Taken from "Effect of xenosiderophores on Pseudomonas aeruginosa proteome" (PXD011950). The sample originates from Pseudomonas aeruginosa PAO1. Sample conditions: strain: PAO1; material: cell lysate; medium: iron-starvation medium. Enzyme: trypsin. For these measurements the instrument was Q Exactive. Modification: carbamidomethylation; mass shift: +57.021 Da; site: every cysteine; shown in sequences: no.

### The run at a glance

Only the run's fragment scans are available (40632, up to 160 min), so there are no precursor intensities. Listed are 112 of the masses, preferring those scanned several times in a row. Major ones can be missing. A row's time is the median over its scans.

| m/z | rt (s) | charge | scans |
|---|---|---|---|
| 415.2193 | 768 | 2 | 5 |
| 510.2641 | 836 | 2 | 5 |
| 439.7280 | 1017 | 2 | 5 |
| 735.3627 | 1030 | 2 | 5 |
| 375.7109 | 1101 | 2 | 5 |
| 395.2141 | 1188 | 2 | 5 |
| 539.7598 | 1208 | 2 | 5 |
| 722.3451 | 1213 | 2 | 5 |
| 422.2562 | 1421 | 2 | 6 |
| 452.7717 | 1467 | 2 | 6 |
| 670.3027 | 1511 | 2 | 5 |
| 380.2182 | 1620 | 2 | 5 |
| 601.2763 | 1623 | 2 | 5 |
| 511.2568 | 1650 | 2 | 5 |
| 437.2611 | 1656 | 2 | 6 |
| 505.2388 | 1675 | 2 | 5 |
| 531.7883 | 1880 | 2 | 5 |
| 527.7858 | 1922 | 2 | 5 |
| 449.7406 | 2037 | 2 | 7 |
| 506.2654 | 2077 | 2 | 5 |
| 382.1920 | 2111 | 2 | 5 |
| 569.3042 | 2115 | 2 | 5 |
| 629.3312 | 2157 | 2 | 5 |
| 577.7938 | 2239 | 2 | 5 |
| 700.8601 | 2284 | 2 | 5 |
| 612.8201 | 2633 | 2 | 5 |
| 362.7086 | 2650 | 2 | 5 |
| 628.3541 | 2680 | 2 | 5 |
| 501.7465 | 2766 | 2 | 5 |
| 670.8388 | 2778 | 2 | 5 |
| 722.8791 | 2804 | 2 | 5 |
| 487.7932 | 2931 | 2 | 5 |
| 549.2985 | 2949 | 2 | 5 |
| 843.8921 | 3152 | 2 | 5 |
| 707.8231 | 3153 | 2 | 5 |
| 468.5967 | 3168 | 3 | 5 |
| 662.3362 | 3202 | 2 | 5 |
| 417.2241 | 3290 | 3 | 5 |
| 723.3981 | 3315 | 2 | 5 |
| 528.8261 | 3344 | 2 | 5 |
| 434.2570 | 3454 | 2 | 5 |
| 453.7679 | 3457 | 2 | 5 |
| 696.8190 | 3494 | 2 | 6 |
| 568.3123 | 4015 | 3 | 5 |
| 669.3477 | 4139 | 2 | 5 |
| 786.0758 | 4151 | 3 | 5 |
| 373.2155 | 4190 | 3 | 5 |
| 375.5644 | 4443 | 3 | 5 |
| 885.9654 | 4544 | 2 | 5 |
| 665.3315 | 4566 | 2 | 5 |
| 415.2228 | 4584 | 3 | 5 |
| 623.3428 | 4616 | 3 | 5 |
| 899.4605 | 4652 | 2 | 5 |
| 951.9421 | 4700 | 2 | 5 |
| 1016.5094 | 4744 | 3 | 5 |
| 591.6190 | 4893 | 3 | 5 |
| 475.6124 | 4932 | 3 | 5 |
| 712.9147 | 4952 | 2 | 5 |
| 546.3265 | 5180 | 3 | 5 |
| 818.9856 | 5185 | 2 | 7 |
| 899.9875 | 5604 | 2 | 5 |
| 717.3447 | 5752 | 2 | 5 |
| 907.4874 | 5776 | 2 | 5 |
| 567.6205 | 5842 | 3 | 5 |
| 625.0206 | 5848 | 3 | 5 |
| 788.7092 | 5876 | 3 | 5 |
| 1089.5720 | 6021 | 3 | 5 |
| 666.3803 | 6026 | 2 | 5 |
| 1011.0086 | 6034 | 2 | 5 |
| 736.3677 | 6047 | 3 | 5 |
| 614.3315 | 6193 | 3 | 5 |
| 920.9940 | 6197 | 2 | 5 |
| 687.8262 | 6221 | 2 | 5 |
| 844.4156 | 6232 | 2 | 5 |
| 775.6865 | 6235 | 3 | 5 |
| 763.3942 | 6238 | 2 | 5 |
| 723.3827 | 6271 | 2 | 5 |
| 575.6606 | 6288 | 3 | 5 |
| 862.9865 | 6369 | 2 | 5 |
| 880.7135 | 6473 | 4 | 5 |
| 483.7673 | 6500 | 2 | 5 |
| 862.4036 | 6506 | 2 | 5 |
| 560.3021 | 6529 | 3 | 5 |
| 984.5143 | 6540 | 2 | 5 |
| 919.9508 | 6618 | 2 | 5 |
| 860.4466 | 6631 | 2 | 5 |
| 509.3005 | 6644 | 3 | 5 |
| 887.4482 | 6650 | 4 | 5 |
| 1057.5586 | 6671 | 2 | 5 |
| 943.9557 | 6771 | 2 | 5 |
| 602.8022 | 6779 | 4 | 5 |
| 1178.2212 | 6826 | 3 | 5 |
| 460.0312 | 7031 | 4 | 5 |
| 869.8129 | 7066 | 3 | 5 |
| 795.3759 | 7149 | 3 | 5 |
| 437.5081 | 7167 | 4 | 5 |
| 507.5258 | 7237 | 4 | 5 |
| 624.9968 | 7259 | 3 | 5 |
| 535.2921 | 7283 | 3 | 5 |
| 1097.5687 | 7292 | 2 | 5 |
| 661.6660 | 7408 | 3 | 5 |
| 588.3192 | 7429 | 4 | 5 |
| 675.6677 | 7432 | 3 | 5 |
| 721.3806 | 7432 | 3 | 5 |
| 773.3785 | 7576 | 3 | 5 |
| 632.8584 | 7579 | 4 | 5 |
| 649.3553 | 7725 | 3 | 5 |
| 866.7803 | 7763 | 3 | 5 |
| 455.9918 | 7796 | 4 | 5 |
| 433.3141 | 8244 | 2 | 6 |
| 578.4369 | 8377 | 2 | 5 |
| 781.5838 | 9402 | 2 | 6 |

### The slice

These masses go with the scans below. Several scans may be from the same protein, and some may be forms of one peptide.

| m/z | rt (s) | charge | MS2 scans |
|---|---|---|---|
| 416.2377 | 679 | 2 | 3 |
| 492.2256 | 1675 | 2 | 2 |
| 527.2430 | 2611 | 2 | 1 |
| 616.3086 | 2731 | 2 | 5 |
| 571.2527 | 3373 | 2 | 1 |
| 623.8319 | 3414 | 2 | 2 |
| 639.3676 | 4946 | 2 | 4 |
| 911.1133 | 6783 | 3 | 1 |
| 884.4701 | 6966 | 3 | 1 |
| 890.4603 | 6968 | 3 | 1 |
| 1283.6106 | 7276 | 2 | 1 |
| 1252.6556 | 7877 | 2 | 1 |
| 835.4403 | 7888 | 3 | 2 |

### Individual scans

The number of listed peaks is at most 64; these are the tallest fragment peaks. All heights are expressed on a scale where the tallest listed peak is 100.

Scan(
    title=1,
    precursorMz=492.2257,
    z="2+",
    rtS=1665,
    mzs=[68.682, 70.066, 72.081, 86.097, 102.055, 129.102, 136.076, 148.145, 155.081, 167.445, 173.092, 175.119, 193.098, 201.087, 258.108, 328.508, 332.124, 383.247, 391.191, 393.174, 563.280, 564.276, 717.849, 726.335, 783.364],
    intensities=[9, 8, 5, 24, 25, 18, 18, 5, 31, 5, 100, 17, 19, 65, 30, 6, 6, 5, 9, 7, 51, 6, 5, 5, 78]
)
What each peak is:
ion	m/z
y1+	175.119
y3+	391.191
y5+	563.280
y6+	726.335
y7+	783.364
b2+	201.087
b3+	258.108
a2+	173.092
GYAT internal	393.174
immonium E	102.055
immonium Y	136.076
Top hit: AEGYATSER, firm, 99%
Source protein: Probable soluble lytic transglycosylase (PA3020, Q9HZI6)

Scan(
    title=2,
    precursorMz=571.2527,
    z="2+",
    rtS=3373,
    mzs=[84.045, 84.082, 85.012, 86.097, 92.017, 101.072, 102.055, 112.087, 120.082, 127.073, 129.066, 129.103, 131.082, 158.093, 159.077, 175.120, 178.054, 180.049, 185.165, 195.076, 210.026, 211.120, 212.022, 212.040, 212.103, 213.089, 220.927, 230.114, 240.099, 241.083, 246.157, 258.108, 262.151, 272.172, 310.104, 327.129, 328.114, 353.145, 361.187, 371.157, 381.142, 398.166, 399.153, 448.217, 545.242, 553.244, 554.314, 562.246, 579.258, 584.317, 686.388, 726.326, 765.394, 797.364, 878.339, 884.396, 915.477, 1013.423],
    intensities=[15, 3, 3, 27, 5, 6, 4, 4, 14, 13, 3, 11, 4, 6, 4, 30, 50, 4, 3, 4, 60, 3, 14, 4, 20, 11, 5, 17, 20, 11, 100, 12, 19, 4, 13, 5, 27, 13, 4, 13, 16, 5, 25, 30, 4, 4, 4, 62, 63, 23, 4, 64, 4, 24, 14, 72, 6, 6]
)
What each peak is:
ion	m/z
y1+	175.120
y2+	246.157
y3+	361.187
y4+	448.217
y5+	579.258
y6+	726.326
y7+	797.364
y8+	884.396
b2+	258.108
y1-NH3+	158.093
b2-H2O+	240.099
b2-NH3+	241.083
b3-H2O+	327.129
b3-NH3+	328.114
b4-H2O+	398.166
b4-NH3+	399.153
b5-H2O+	545.242
b8-H2O+	878.339
a1+	101.072
a2+	230.114
precursor-H2O++	562.246
SA-CO internal	131.082
SA internal	159.077
immonium E-H2O	84.045
immonium E	102.055
immonium R-NH3	112.087
immonium F	120.082
Top hit: QESAFMSDAR, firm, 99%
Source protein: Probable soluble lytic transglycosylase (PA3020, Q9HZI6)

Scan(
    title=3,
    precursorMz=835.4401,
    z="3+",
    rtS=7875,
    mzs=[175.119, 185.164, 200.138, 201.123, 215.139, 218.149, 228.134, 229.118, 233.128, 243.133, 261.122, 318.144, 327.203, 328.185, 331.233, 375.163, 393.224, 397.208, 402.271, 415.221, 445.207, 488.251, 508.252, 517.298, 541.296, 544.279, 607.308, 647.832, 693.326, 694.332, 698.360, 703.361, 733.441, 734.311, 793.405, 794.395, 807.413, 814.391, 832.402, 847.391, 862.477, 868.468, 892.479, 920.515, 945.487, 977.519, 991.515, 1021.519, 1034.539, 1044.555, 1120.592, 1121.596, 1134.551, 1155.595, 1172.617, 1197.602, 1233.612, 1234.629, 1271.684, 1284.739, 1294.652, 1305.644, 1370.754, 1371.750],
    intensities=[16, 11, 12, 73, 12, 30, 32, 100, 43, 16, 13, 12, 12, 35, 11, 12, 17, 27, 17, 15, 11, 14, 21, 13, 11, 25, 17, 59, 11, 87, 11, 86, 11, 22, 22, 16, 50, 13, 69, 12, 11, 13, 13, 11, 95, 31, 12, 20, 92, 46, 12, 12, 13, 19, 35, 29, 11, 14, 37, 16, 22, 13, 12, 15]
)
What each peak is:
ion	m/z
y2+	218.149
y3+	331.233
y4+	402.271
y5+	517.298
y7+	703.361
y8+	832.402
y9+	945.487
y10+	1044.555
y11+	1172.617
y12+	1271.684
y13+	1370.754
b2+	229.118
b3+	328.185
b4+	415.221
b6+	693.326
b11+	1134.551
b12+	1233.612
y2-H2O+	200.138
y8-H2O+	814.391
y11-NH3+	1155.595
b4-H2O+	397.208
b5-H2O+	544.279
a2+	201.123
LE-CO internal	215.139
VQ internal	228.134
LE internal	243.133
VVQ internal	327.203
y13+ 13C	1371.750
Top hit: DLVSFMTSGPVVVQVLEGEDAIAK, firm, 99%
Source protein: Nucleoside diphosphate kinase (ndk, Q59636)

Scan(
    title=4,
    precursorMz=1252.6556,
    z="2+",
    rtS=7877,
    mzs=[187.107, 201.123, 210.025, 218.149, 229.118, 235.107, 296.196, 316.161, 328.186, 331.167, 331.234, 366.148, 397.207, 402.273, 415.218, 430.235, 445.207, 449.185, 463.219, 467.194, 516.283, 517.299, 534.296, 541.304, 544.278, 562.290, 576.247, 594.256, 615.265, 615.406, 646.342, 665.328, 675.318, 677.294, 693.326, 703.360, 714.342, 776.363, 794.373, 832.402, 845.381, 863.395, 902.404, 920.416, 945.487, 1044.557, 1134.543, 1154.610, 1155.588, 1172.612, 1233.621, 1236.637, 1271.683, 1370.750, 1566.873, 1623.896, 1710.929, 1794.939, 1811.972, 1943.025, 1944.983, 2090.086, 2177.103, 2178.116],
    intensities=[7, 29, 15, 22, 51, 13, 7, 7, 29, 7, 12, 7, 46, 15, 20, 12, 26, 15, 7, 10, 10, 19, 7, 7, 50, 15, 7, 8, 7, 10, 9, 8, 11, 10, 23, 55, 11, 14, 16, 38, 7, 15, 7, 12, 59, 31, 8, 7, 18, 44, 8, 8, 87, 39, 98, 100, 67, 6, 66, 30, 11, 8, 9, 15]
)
Same neutral mass as scan 3, in a different charge state and at about the same time. Shared peaks include scan 3's y5+, y7+, y8+, y9+, y10+, y11+, y12+ and y13+.
What each peak is:
ion	m/z
y2+	218.149
y3+	331.234
y4+	402.273
y5+	517.299
y6+	646.342
y7+	703.360
y8+	832.402
y9+	945.487
y10+	1044.557
y11+	1172.612
y12+	1271.683
y13+	1370.750
y15+	1566.873
y16+	1623.896
y17+	1710.929
y18+	1811.972
y19+	1943.025
y20+	2090.086
y21+	2177.103
b2+	229.118
b3+	328.186
b4+	415.218
b5+	562.290
b6+	693.326
b7+	794.373
b11+	1134.543
b12+	1233.621
y11-H2O+	1154.610
y11-NH3+	1155.588
y18-NH3+	1794.939
b4-H2O+	397.207
b5-H2O+	544.278
b6-H2O+	675.318
b7-H2O+	776.363
b8-H2O+	863.395
b9-H2O+	920.416
a2+	201.123
a6+	665.328
VS internal	187.107
SF internal	235.107
PVV internal	296.196
SFM internal	366.148
SFMT internal	467.194
y21+ 13C	2178.116
Top hit: DLVSFMTSGPVVVQVLEGEDAIAK, firm, 99%
Source protein: Nucleoside diphosphate kinase (ndk, Q59636)

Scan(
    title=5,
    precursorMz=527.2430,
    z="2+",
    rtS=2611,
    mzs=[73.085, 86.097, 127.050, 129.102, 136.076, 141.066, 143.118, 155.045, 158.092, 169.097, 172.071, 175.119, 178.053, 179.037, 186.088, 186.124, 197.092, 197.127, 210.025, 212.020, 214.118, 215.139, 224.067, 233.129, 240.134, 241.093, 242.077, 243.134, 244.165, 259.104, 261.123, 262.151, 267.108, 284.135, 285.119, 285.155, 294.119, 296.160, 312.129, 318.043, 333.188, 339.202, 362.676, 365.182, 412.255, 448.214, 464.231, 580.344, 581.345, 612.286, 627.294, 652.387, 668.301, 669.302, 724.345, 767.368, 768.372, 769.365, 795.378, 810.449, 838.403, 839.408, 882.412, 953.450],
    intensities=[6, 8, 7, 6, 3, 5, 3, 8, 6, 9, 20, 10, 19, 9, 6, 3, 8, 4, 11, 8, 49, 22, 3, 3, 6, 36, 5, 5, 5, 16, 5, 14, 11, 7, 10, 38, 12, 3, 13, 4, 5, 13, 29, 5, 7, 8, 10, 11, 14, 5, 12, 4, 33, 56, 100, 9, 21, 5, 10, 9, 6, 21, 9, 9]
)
What each peak is:
ion	m/z
y1+	175.119
y2+	262.151
y3+	333.188
y4+	464.231
y5+	627.294
y6+	724.345
y6++	362.676
y7+	795.378
y8+	882.412
b2+	172.071
b3+	259.104
y1-NH3+	158.092
b2-NH3+	155.045
b3-H2O+	241.093
b3-NH3+	242.077
b4-H2O+	312.129
immonium Y	136.076
Top hit: GNSAPYMASR, firm, 99%
Source protein: Probable soluble lytic transglycosylase (PA3020, Q9HZI6)

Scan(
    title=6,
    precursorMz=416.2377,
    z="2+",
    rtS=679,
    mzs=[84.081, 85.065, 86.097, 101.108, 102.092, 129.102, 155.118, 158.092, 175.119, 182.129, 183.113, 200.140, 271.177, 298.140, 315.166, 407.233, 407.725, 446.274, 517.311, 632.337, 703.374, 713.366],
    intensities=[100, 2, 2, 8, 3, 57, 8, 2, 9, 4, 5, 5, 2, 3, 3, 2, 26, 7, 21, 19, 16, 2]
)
What each peak is:
ion	m/z
y1+	175.119
y4+	446.274
y5+	517.311
y6+	632.337
y7+	703.374
b2+	200.140
b3+	315.166
y1-NH3+	158.092
y2-NH3+	271.177
b2-H2O+	182.129
b2-NH3+	183.113
b3-NH3+	298.140
a1+	101.108
precursor-H2O++	407.233
precursor-NH3++	407.725
immonium K-NH3	84.081
immonium L/I	86.097
Top hit: KADAGTIR, firm, 99%
Source protein: Nucleoside diphosphate kinase (ndk, Q59636)

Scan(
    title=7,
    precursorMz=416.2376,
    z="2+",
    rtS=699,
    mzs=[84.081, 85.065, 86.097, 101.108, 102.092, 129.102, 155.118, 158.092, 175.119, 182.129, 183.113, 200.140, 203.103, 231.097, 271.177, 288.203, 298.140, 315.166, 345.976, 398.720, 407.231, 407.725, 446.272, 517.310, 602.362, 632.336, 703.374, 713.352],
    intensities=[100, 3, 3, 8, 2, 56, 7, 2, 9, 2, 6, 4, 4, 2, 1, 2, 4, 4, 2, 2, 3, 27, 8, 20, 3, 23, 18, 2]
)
Same precursor as scan 6 and at about the same time. Shared peaks include scan 6's b2+, b3+, y1+, y4+, y5+, y6+ and y7+.
What each peak is:
ion	m/z
y1+	175.119
y2+	288.203
y4+	446.272
y5+	517.310
y6+	632.336
y7+	703.374
b2+	200.140
b3+	315.166
y1-NH3+	158.092
y2-NH3+	271.177
b2-H2O+	182.129
b2-NH3+	183.113
b3-NH3+	298.140
a1+	101.108
precursor-H2O++	407.231
precursor-NH3++	407.725
immonium K-NH3	84.081
immonium L/I	86.097
Top hit: KADAGTIR, firm, 99%
Source protein: Nucleoside diphosphate kinase (ndk, Q59636)

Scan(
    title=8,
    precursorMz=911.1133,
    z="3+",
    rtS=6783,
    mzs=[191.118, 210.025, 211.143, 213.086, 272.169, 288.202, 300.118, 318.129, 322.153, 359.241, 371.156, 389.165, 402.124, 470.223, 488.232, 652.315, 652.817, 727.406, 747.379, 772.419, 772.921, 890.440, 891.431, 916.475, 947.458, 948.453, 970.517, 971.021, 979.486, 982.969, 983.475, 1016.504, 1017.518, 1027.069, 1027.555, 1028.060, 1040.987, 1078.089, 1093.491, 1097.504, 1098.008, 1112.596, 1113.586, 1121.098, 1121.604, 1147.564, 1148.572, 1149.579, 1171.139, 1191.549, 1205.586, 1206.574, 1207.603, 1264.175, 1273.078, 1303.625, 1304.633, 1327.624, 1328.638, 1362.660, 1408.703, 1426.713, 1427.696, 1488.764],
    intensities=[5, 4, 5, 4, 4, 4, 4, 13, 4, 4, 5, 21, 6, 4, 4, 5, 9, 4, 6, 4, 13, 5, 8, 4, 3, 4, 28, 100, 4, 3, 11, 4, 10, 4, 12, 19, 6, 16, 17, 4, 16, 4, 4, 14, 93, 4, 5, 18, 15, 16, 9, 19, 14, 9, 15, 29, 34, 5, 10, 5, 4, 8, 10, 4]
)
What each peak is:
ion	m/z
y3+	359.241
y9+	1093.491
y10+	1206.574
y11+	1303.625
y11++	652.315
b13+	1327.624
b14+	1426.713
b14-H2O+	1408.703
a2+	191.118
y11++ 13C	652.817
y11+ 13C	1304.633
b13+ 13C	1328.638
Top hit: AFAGVTTHEGQVEVPIFDNDQDIAR selected as M+2, tentative, 60%
Source protein: Methylthioribulose-1-phosphate dehydratase (mtnB, Q9I342), if the peptide is right

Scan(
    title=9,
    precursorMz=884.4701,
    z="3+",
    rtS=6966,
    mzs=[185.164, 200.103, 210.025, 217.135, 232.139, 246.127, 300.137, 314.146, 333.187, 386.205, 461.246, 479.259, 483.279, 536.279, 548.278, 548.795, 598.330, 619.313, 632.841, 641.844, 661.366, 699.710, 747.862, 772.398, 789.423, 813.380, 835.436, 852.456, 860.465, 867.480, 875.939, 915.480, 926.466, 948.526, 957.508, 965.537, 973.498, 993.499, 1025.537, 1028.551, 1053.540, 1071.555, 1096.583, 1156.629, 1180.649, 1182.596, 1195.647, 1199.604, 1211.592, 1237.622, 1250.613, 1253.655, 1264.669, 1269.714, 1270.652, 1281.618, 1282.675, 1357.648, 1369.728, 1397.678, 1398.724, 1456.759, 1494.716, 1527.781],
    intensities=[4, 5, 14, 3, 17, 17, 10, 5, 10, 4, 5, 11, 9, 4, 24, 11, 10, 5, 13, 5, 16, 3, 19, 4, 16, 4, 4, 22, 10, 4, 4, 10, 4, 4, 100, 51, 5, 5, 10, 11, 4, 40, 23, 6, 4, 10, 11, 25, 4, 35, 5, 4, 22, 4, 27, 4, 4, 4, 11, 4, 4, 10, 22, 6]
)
What each peak is:
ion	m/z
y2+	232.139
y3+	333.187
y4+	461.246
y5+	548.278
y6+	661.366
y7+	789.423
y8+	860.465
y9+	957.508
y9++	479.259
y10+	1071.555
y10++	536.279
y11+	1199.604
y12+	1270.652
y13+	1369.728
y14+	1456.759
y20++	1028.551
b9+	852.456
b10+	965.537
b11+	1096.583
b12+	1195.647
b13+	1282.675
y7-NH3+	772.398
y7-H2O++	386.205
y10-H2O+	1053.540
y11-NH3+	1182.596
b9-NH3+	835.436
b10-NH3+	948.526
b13-H2O+	1264.669
AQ internal	200.103
AQN internal	314.146
Top hit: LPTLGNQGALMVSVAQNPAQLSQTGR, firm, 99%
Source protein: Probable soluble lytic transglycosylase (PA3020, Q9HZI6)

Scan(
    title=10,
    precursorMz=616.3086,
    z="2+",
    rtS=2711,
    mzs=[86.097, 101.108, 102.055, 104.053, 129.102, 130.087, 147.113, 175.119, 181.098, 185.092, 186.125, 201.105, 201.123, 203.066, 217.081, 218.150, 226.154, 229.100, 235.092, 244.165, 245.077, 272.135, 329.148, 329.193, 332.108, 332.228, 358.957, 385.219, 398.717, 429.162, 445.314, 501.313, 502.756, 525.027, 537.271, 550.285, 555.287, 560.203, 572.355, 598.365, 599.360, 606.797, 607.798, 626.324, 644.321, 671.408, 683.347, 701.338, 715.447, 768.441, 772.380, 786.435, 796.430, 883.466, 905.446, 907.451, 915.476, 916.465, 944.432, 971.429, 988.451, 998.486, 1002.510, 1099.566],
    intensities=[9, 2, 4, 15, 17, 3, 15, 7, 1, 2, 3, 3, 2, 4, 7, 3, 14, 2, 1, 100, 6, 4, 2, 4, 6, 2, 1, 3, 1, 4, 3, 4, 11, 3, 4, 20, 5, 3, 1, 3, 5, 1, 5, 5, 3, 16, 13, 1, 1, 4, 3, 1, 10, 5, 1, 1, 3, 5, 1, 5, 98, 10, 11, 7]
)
What each peak is:
ion	m/z
y1+	147.113
y2+	244.165
b5+	644.321
b6+	701.338
b7+	772.380
b9+	988.451
y1-H2O+	129.102
y1-NH3+	130.087
y2-H2O+	226.154
y9-NH3+	944.432
y10-H2O+	1099.566
y10-H2O++	550.285
b9-NH3+	971.429
precursor-NH3++	607.798
TD internal	217.081
immonium L/I	86.097
immonium K	101.108
immonium E	102.055
immonium M	104.053
Top hit: NRELMGATDPK, good, 85%
Source protein: Nucleoside diphosphate kinase (ndk, Q59636)
Further peaks fit a co-eluting peptide: MPSEDPELGKK (2+, m/z 615.81): b2+ 229.100, y3+ 332.228, y4+ 445.314, b5+ 560.203, y6+ 671.408, y7+ 786.435, y8+ 915.476, y9+ 1002.510

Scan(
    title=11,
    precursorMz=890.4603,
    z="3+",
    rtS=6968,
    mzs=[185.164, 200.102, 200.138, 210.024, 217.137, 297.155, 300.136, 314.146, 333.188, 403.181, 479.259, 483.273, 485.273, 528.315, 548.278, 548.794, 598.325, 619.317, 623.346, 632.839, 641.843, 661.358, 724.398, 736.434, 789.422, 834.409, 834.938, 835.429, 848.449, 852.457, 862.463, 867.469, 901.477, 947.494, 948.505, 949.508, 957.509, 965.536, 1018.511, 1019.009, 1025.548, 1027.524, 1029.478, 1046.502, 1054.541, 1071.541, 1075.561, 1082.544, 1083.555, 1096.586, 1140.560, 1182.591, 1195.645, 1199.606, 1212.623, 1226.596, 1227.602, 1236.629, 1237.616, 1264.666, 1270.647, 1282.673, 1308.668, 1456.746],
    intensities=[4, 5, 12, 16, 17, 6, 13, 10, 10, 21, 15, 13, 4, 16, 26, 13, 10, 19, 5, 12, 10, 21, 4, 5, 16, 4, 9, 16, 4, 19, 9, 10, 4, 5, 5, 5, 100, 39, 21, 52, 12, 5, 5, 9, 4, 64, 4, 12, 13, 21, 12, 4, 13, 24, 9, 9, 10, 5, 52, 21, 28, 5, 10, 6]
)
What each peak is:
ion	m/z
y3+	333.188
y5+	548.278
y6+	661.358
y7+	789.422
y9+	957.509
y9++	479.259
y10+	1071.541
y11+	1199.606
y12+	1270.647
y14+	1456.746
b7+	724.398
b9+	852.457
b10+	965.536
y11-NH3+	1182.591
y20-H2O++	1027.524
b9-NH3+	835.429
b10-NH3+	948.505
AQ internal	200.102
PAQ internal	297.155
AQN internal	314.146
b10-NH3+ 13C	949.508
Top hit: LPTLGNQGALM[Oxidation]VSVAQNPAQLSQTGR selected as M+2, fair, 80% / LPTLGN[Deamidated]QGALM[Oxidation]VSVAQNPAQLSQTGR selected as M+1, speculative, 5%
A deamidated peptide is hard to tell from a heavier isotope of the unmodified one.
Source protein: Probable soluble lytic transglycosylase (PA3020, Q9HZI6)

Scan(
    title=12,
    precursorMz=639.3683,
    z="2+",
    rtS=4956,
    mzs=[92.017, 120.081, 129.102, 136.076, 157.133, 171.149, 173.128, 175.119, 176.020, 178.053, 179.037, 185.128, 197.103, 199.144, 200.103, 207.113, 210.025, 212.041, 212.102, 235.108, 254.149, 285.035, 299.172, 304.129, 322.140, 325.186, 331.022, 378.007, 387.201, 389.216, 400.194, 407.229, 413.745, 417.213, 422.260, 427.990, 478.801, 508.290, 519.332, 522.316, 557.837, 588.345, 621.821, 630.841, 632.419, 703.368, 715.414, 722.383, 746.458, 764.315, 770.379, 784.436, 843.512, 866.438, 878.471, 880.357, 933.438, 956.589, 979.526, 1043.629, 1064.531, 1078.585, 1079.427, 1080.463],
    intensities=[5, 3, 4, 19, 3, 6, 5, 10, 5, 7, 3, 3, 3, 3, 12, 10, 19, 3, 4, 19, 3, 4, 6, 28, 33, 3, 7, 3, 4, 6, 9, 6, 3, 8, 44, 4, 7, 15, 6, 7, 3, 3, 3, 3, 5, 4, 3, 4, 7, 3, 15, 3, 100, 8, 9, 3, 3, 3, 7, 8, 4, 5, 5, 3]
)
What each peak is:
ion	m/z
y1+	175.119
y4+	522.316
y6+	722.383
y8+	866.438
y9+	979.526
precursor-NH3++	630.841
Top hit: GKLLSGAEIHPR, speculative, 35%
Source protein: serine O-acetyltransferase (PA2105, Q9I210), if the peptide is right
Further peaks fit a co-eluting peptide: GRADGVVDYLGR (2+, m/z 639.33): b4+ 400.194, b8+ 770.379, y8+ 878.471, b9+ 933.438, y10+ 1064.531

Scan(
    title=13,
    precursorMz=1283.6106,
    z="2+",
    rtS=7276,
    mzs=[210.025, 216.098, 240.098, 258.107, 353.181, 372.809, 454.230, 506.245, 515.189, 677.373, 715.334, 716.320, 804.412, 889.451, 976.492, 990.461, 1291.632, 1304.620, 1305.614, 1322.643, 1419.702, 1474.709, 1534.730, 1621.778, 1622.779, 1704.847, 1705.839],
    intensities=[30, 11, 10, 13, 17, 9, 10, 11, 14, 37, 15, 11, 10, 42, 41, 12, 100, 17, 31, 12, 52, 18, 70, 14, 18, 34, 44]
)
What each peak is:
ion	m/z
y4+	506.245
y7+	804.412
y9+	990.461
y11+	1304.620
y13+	1474.709
y14+	1621.778
b2+	216.098
y11+ 13C	1305.614
y14+ 13C	1622.779
Top hit: SQPAACDTLFGLWQGEGQLTEEK selected as M+1, good, 90%
Source protein: Probable soluble lytic transglycosylase (PA3020, Q9HZI6)

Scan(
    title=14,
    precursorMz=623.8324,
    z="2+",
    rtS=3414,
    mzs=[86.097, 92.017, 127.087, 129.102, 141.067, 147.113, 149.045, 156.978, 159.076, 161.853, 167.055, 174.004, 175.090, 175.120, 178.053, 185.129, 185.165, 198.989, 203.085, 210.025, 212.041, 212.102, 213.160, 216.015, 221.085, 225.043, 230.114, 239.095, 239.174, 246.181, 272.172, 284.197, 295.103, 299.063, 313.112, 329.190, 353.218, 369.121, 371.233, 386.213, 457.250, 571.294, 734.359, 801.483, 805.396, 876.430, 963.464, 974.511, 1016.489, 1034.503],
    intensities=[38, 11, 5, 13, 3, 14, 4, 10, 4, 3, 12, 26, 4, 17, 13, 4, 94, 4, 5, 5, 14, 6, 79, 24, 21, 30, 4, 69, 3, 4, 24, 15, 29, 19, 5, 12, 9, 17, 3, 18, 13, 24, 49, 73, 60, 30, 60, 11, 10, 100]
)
What each peak is:
ion	m/z
y1+	175.120
y3+	329.190
y4+	386.213
y5+	457.250
y6+	571.294
y7+	734.359
y8+	805.396
y9+	876.430
y10+	963.464
y11+	1034.503
b2+	213.160
b3+	284.197
b4+	371.233
y11-H2O+	1016.489
b4-H2O+	353.218
a2+	185.165
AS-H2O internal	141.067
AS internal	159.076
LA internal	185.129
GPG internal	212.102
ASA internal	230.114
immonium L/I	86.097
Top hit: VLASAAYNAGPGR, firm, 99%
Source protein: Probable soluble lytic transglycosylase (PA3020, Q9HZI6)

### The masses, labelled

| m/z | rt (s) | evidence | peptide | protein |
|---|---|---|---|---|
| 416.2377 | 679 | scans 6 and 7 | KADAGTIR | ndk |
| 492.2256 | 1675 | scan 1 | AEGYATSER | Probable soluble lytic transglycosylase (Q9HZI6) |
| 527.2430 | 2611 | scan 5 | GNSAPYMASR | Probable soluble lytic transglycosylase (Q9HZI6) |
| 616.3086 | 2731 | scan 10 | NRELMGATDPK | ndk |
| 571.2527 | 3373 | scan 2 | QESAFMSDAR | Probable soluble lytic transglycosylase (Q9HZI6) |
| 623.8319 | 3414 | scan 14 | VLASAAYNAGPGR | Probable soluble lytic transglycosylase (Q9HZI6) |
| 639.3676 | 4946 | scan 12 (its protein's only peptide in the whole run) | GKLLSGAEIHPR (only a guess) | serine O-acetyltransferase (Q9I210), if the peptide is right (rests on one peptide) |
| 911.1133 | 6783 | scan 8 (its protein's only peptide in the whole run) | AFAGVTTHEGQVEVPIFDNDQDIAR selected as M+2 (uncertain) | mtnB, if the peptide is right (rests on one peptide) |
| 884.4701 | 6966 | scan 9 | LPTLGNQGALMVSVAQNPAQLSQTGR | Probable soluble lytic transglycosylase (Q9HZI6) |
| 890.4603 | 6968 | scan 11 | LPTLGNQGALM[Oxidation]VSVAQNPAQLSQTGR selected as M+2 (uncertain) | Probable soluble lytic transglycosylase (Q9HZI6) |
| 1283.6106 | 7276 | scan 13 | SQPAACDTLFGLWQGEGQLTEEK selected as M+1 | Probable soluble lytic transglycosylase (Q9HZI6) |
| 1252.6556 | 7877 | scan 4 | DLVSFMTSGPVVVQVLEGEDAIAK | ndk |
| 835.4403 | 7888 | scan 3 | DLVSFMTSGPVVVQVLEGEDAIAK | ndk |

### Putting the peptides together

- Scans 1, 2, 5, 9, 11, 13 and 14: 6 peptides of Probable soluble lytic transglycosylase (PA3020, Q9HZI6). These scans cover residues 44-53, 143-151, 158-180, 204-229, 502-511 and 570-582 of its 642 residues.
- Scans 3, 4, 6, 7 and 10: 3 peptides of Nucleoside diphosphate kinase (ndk, Q59636). These scans cover residues 62-104 of its 143 residues.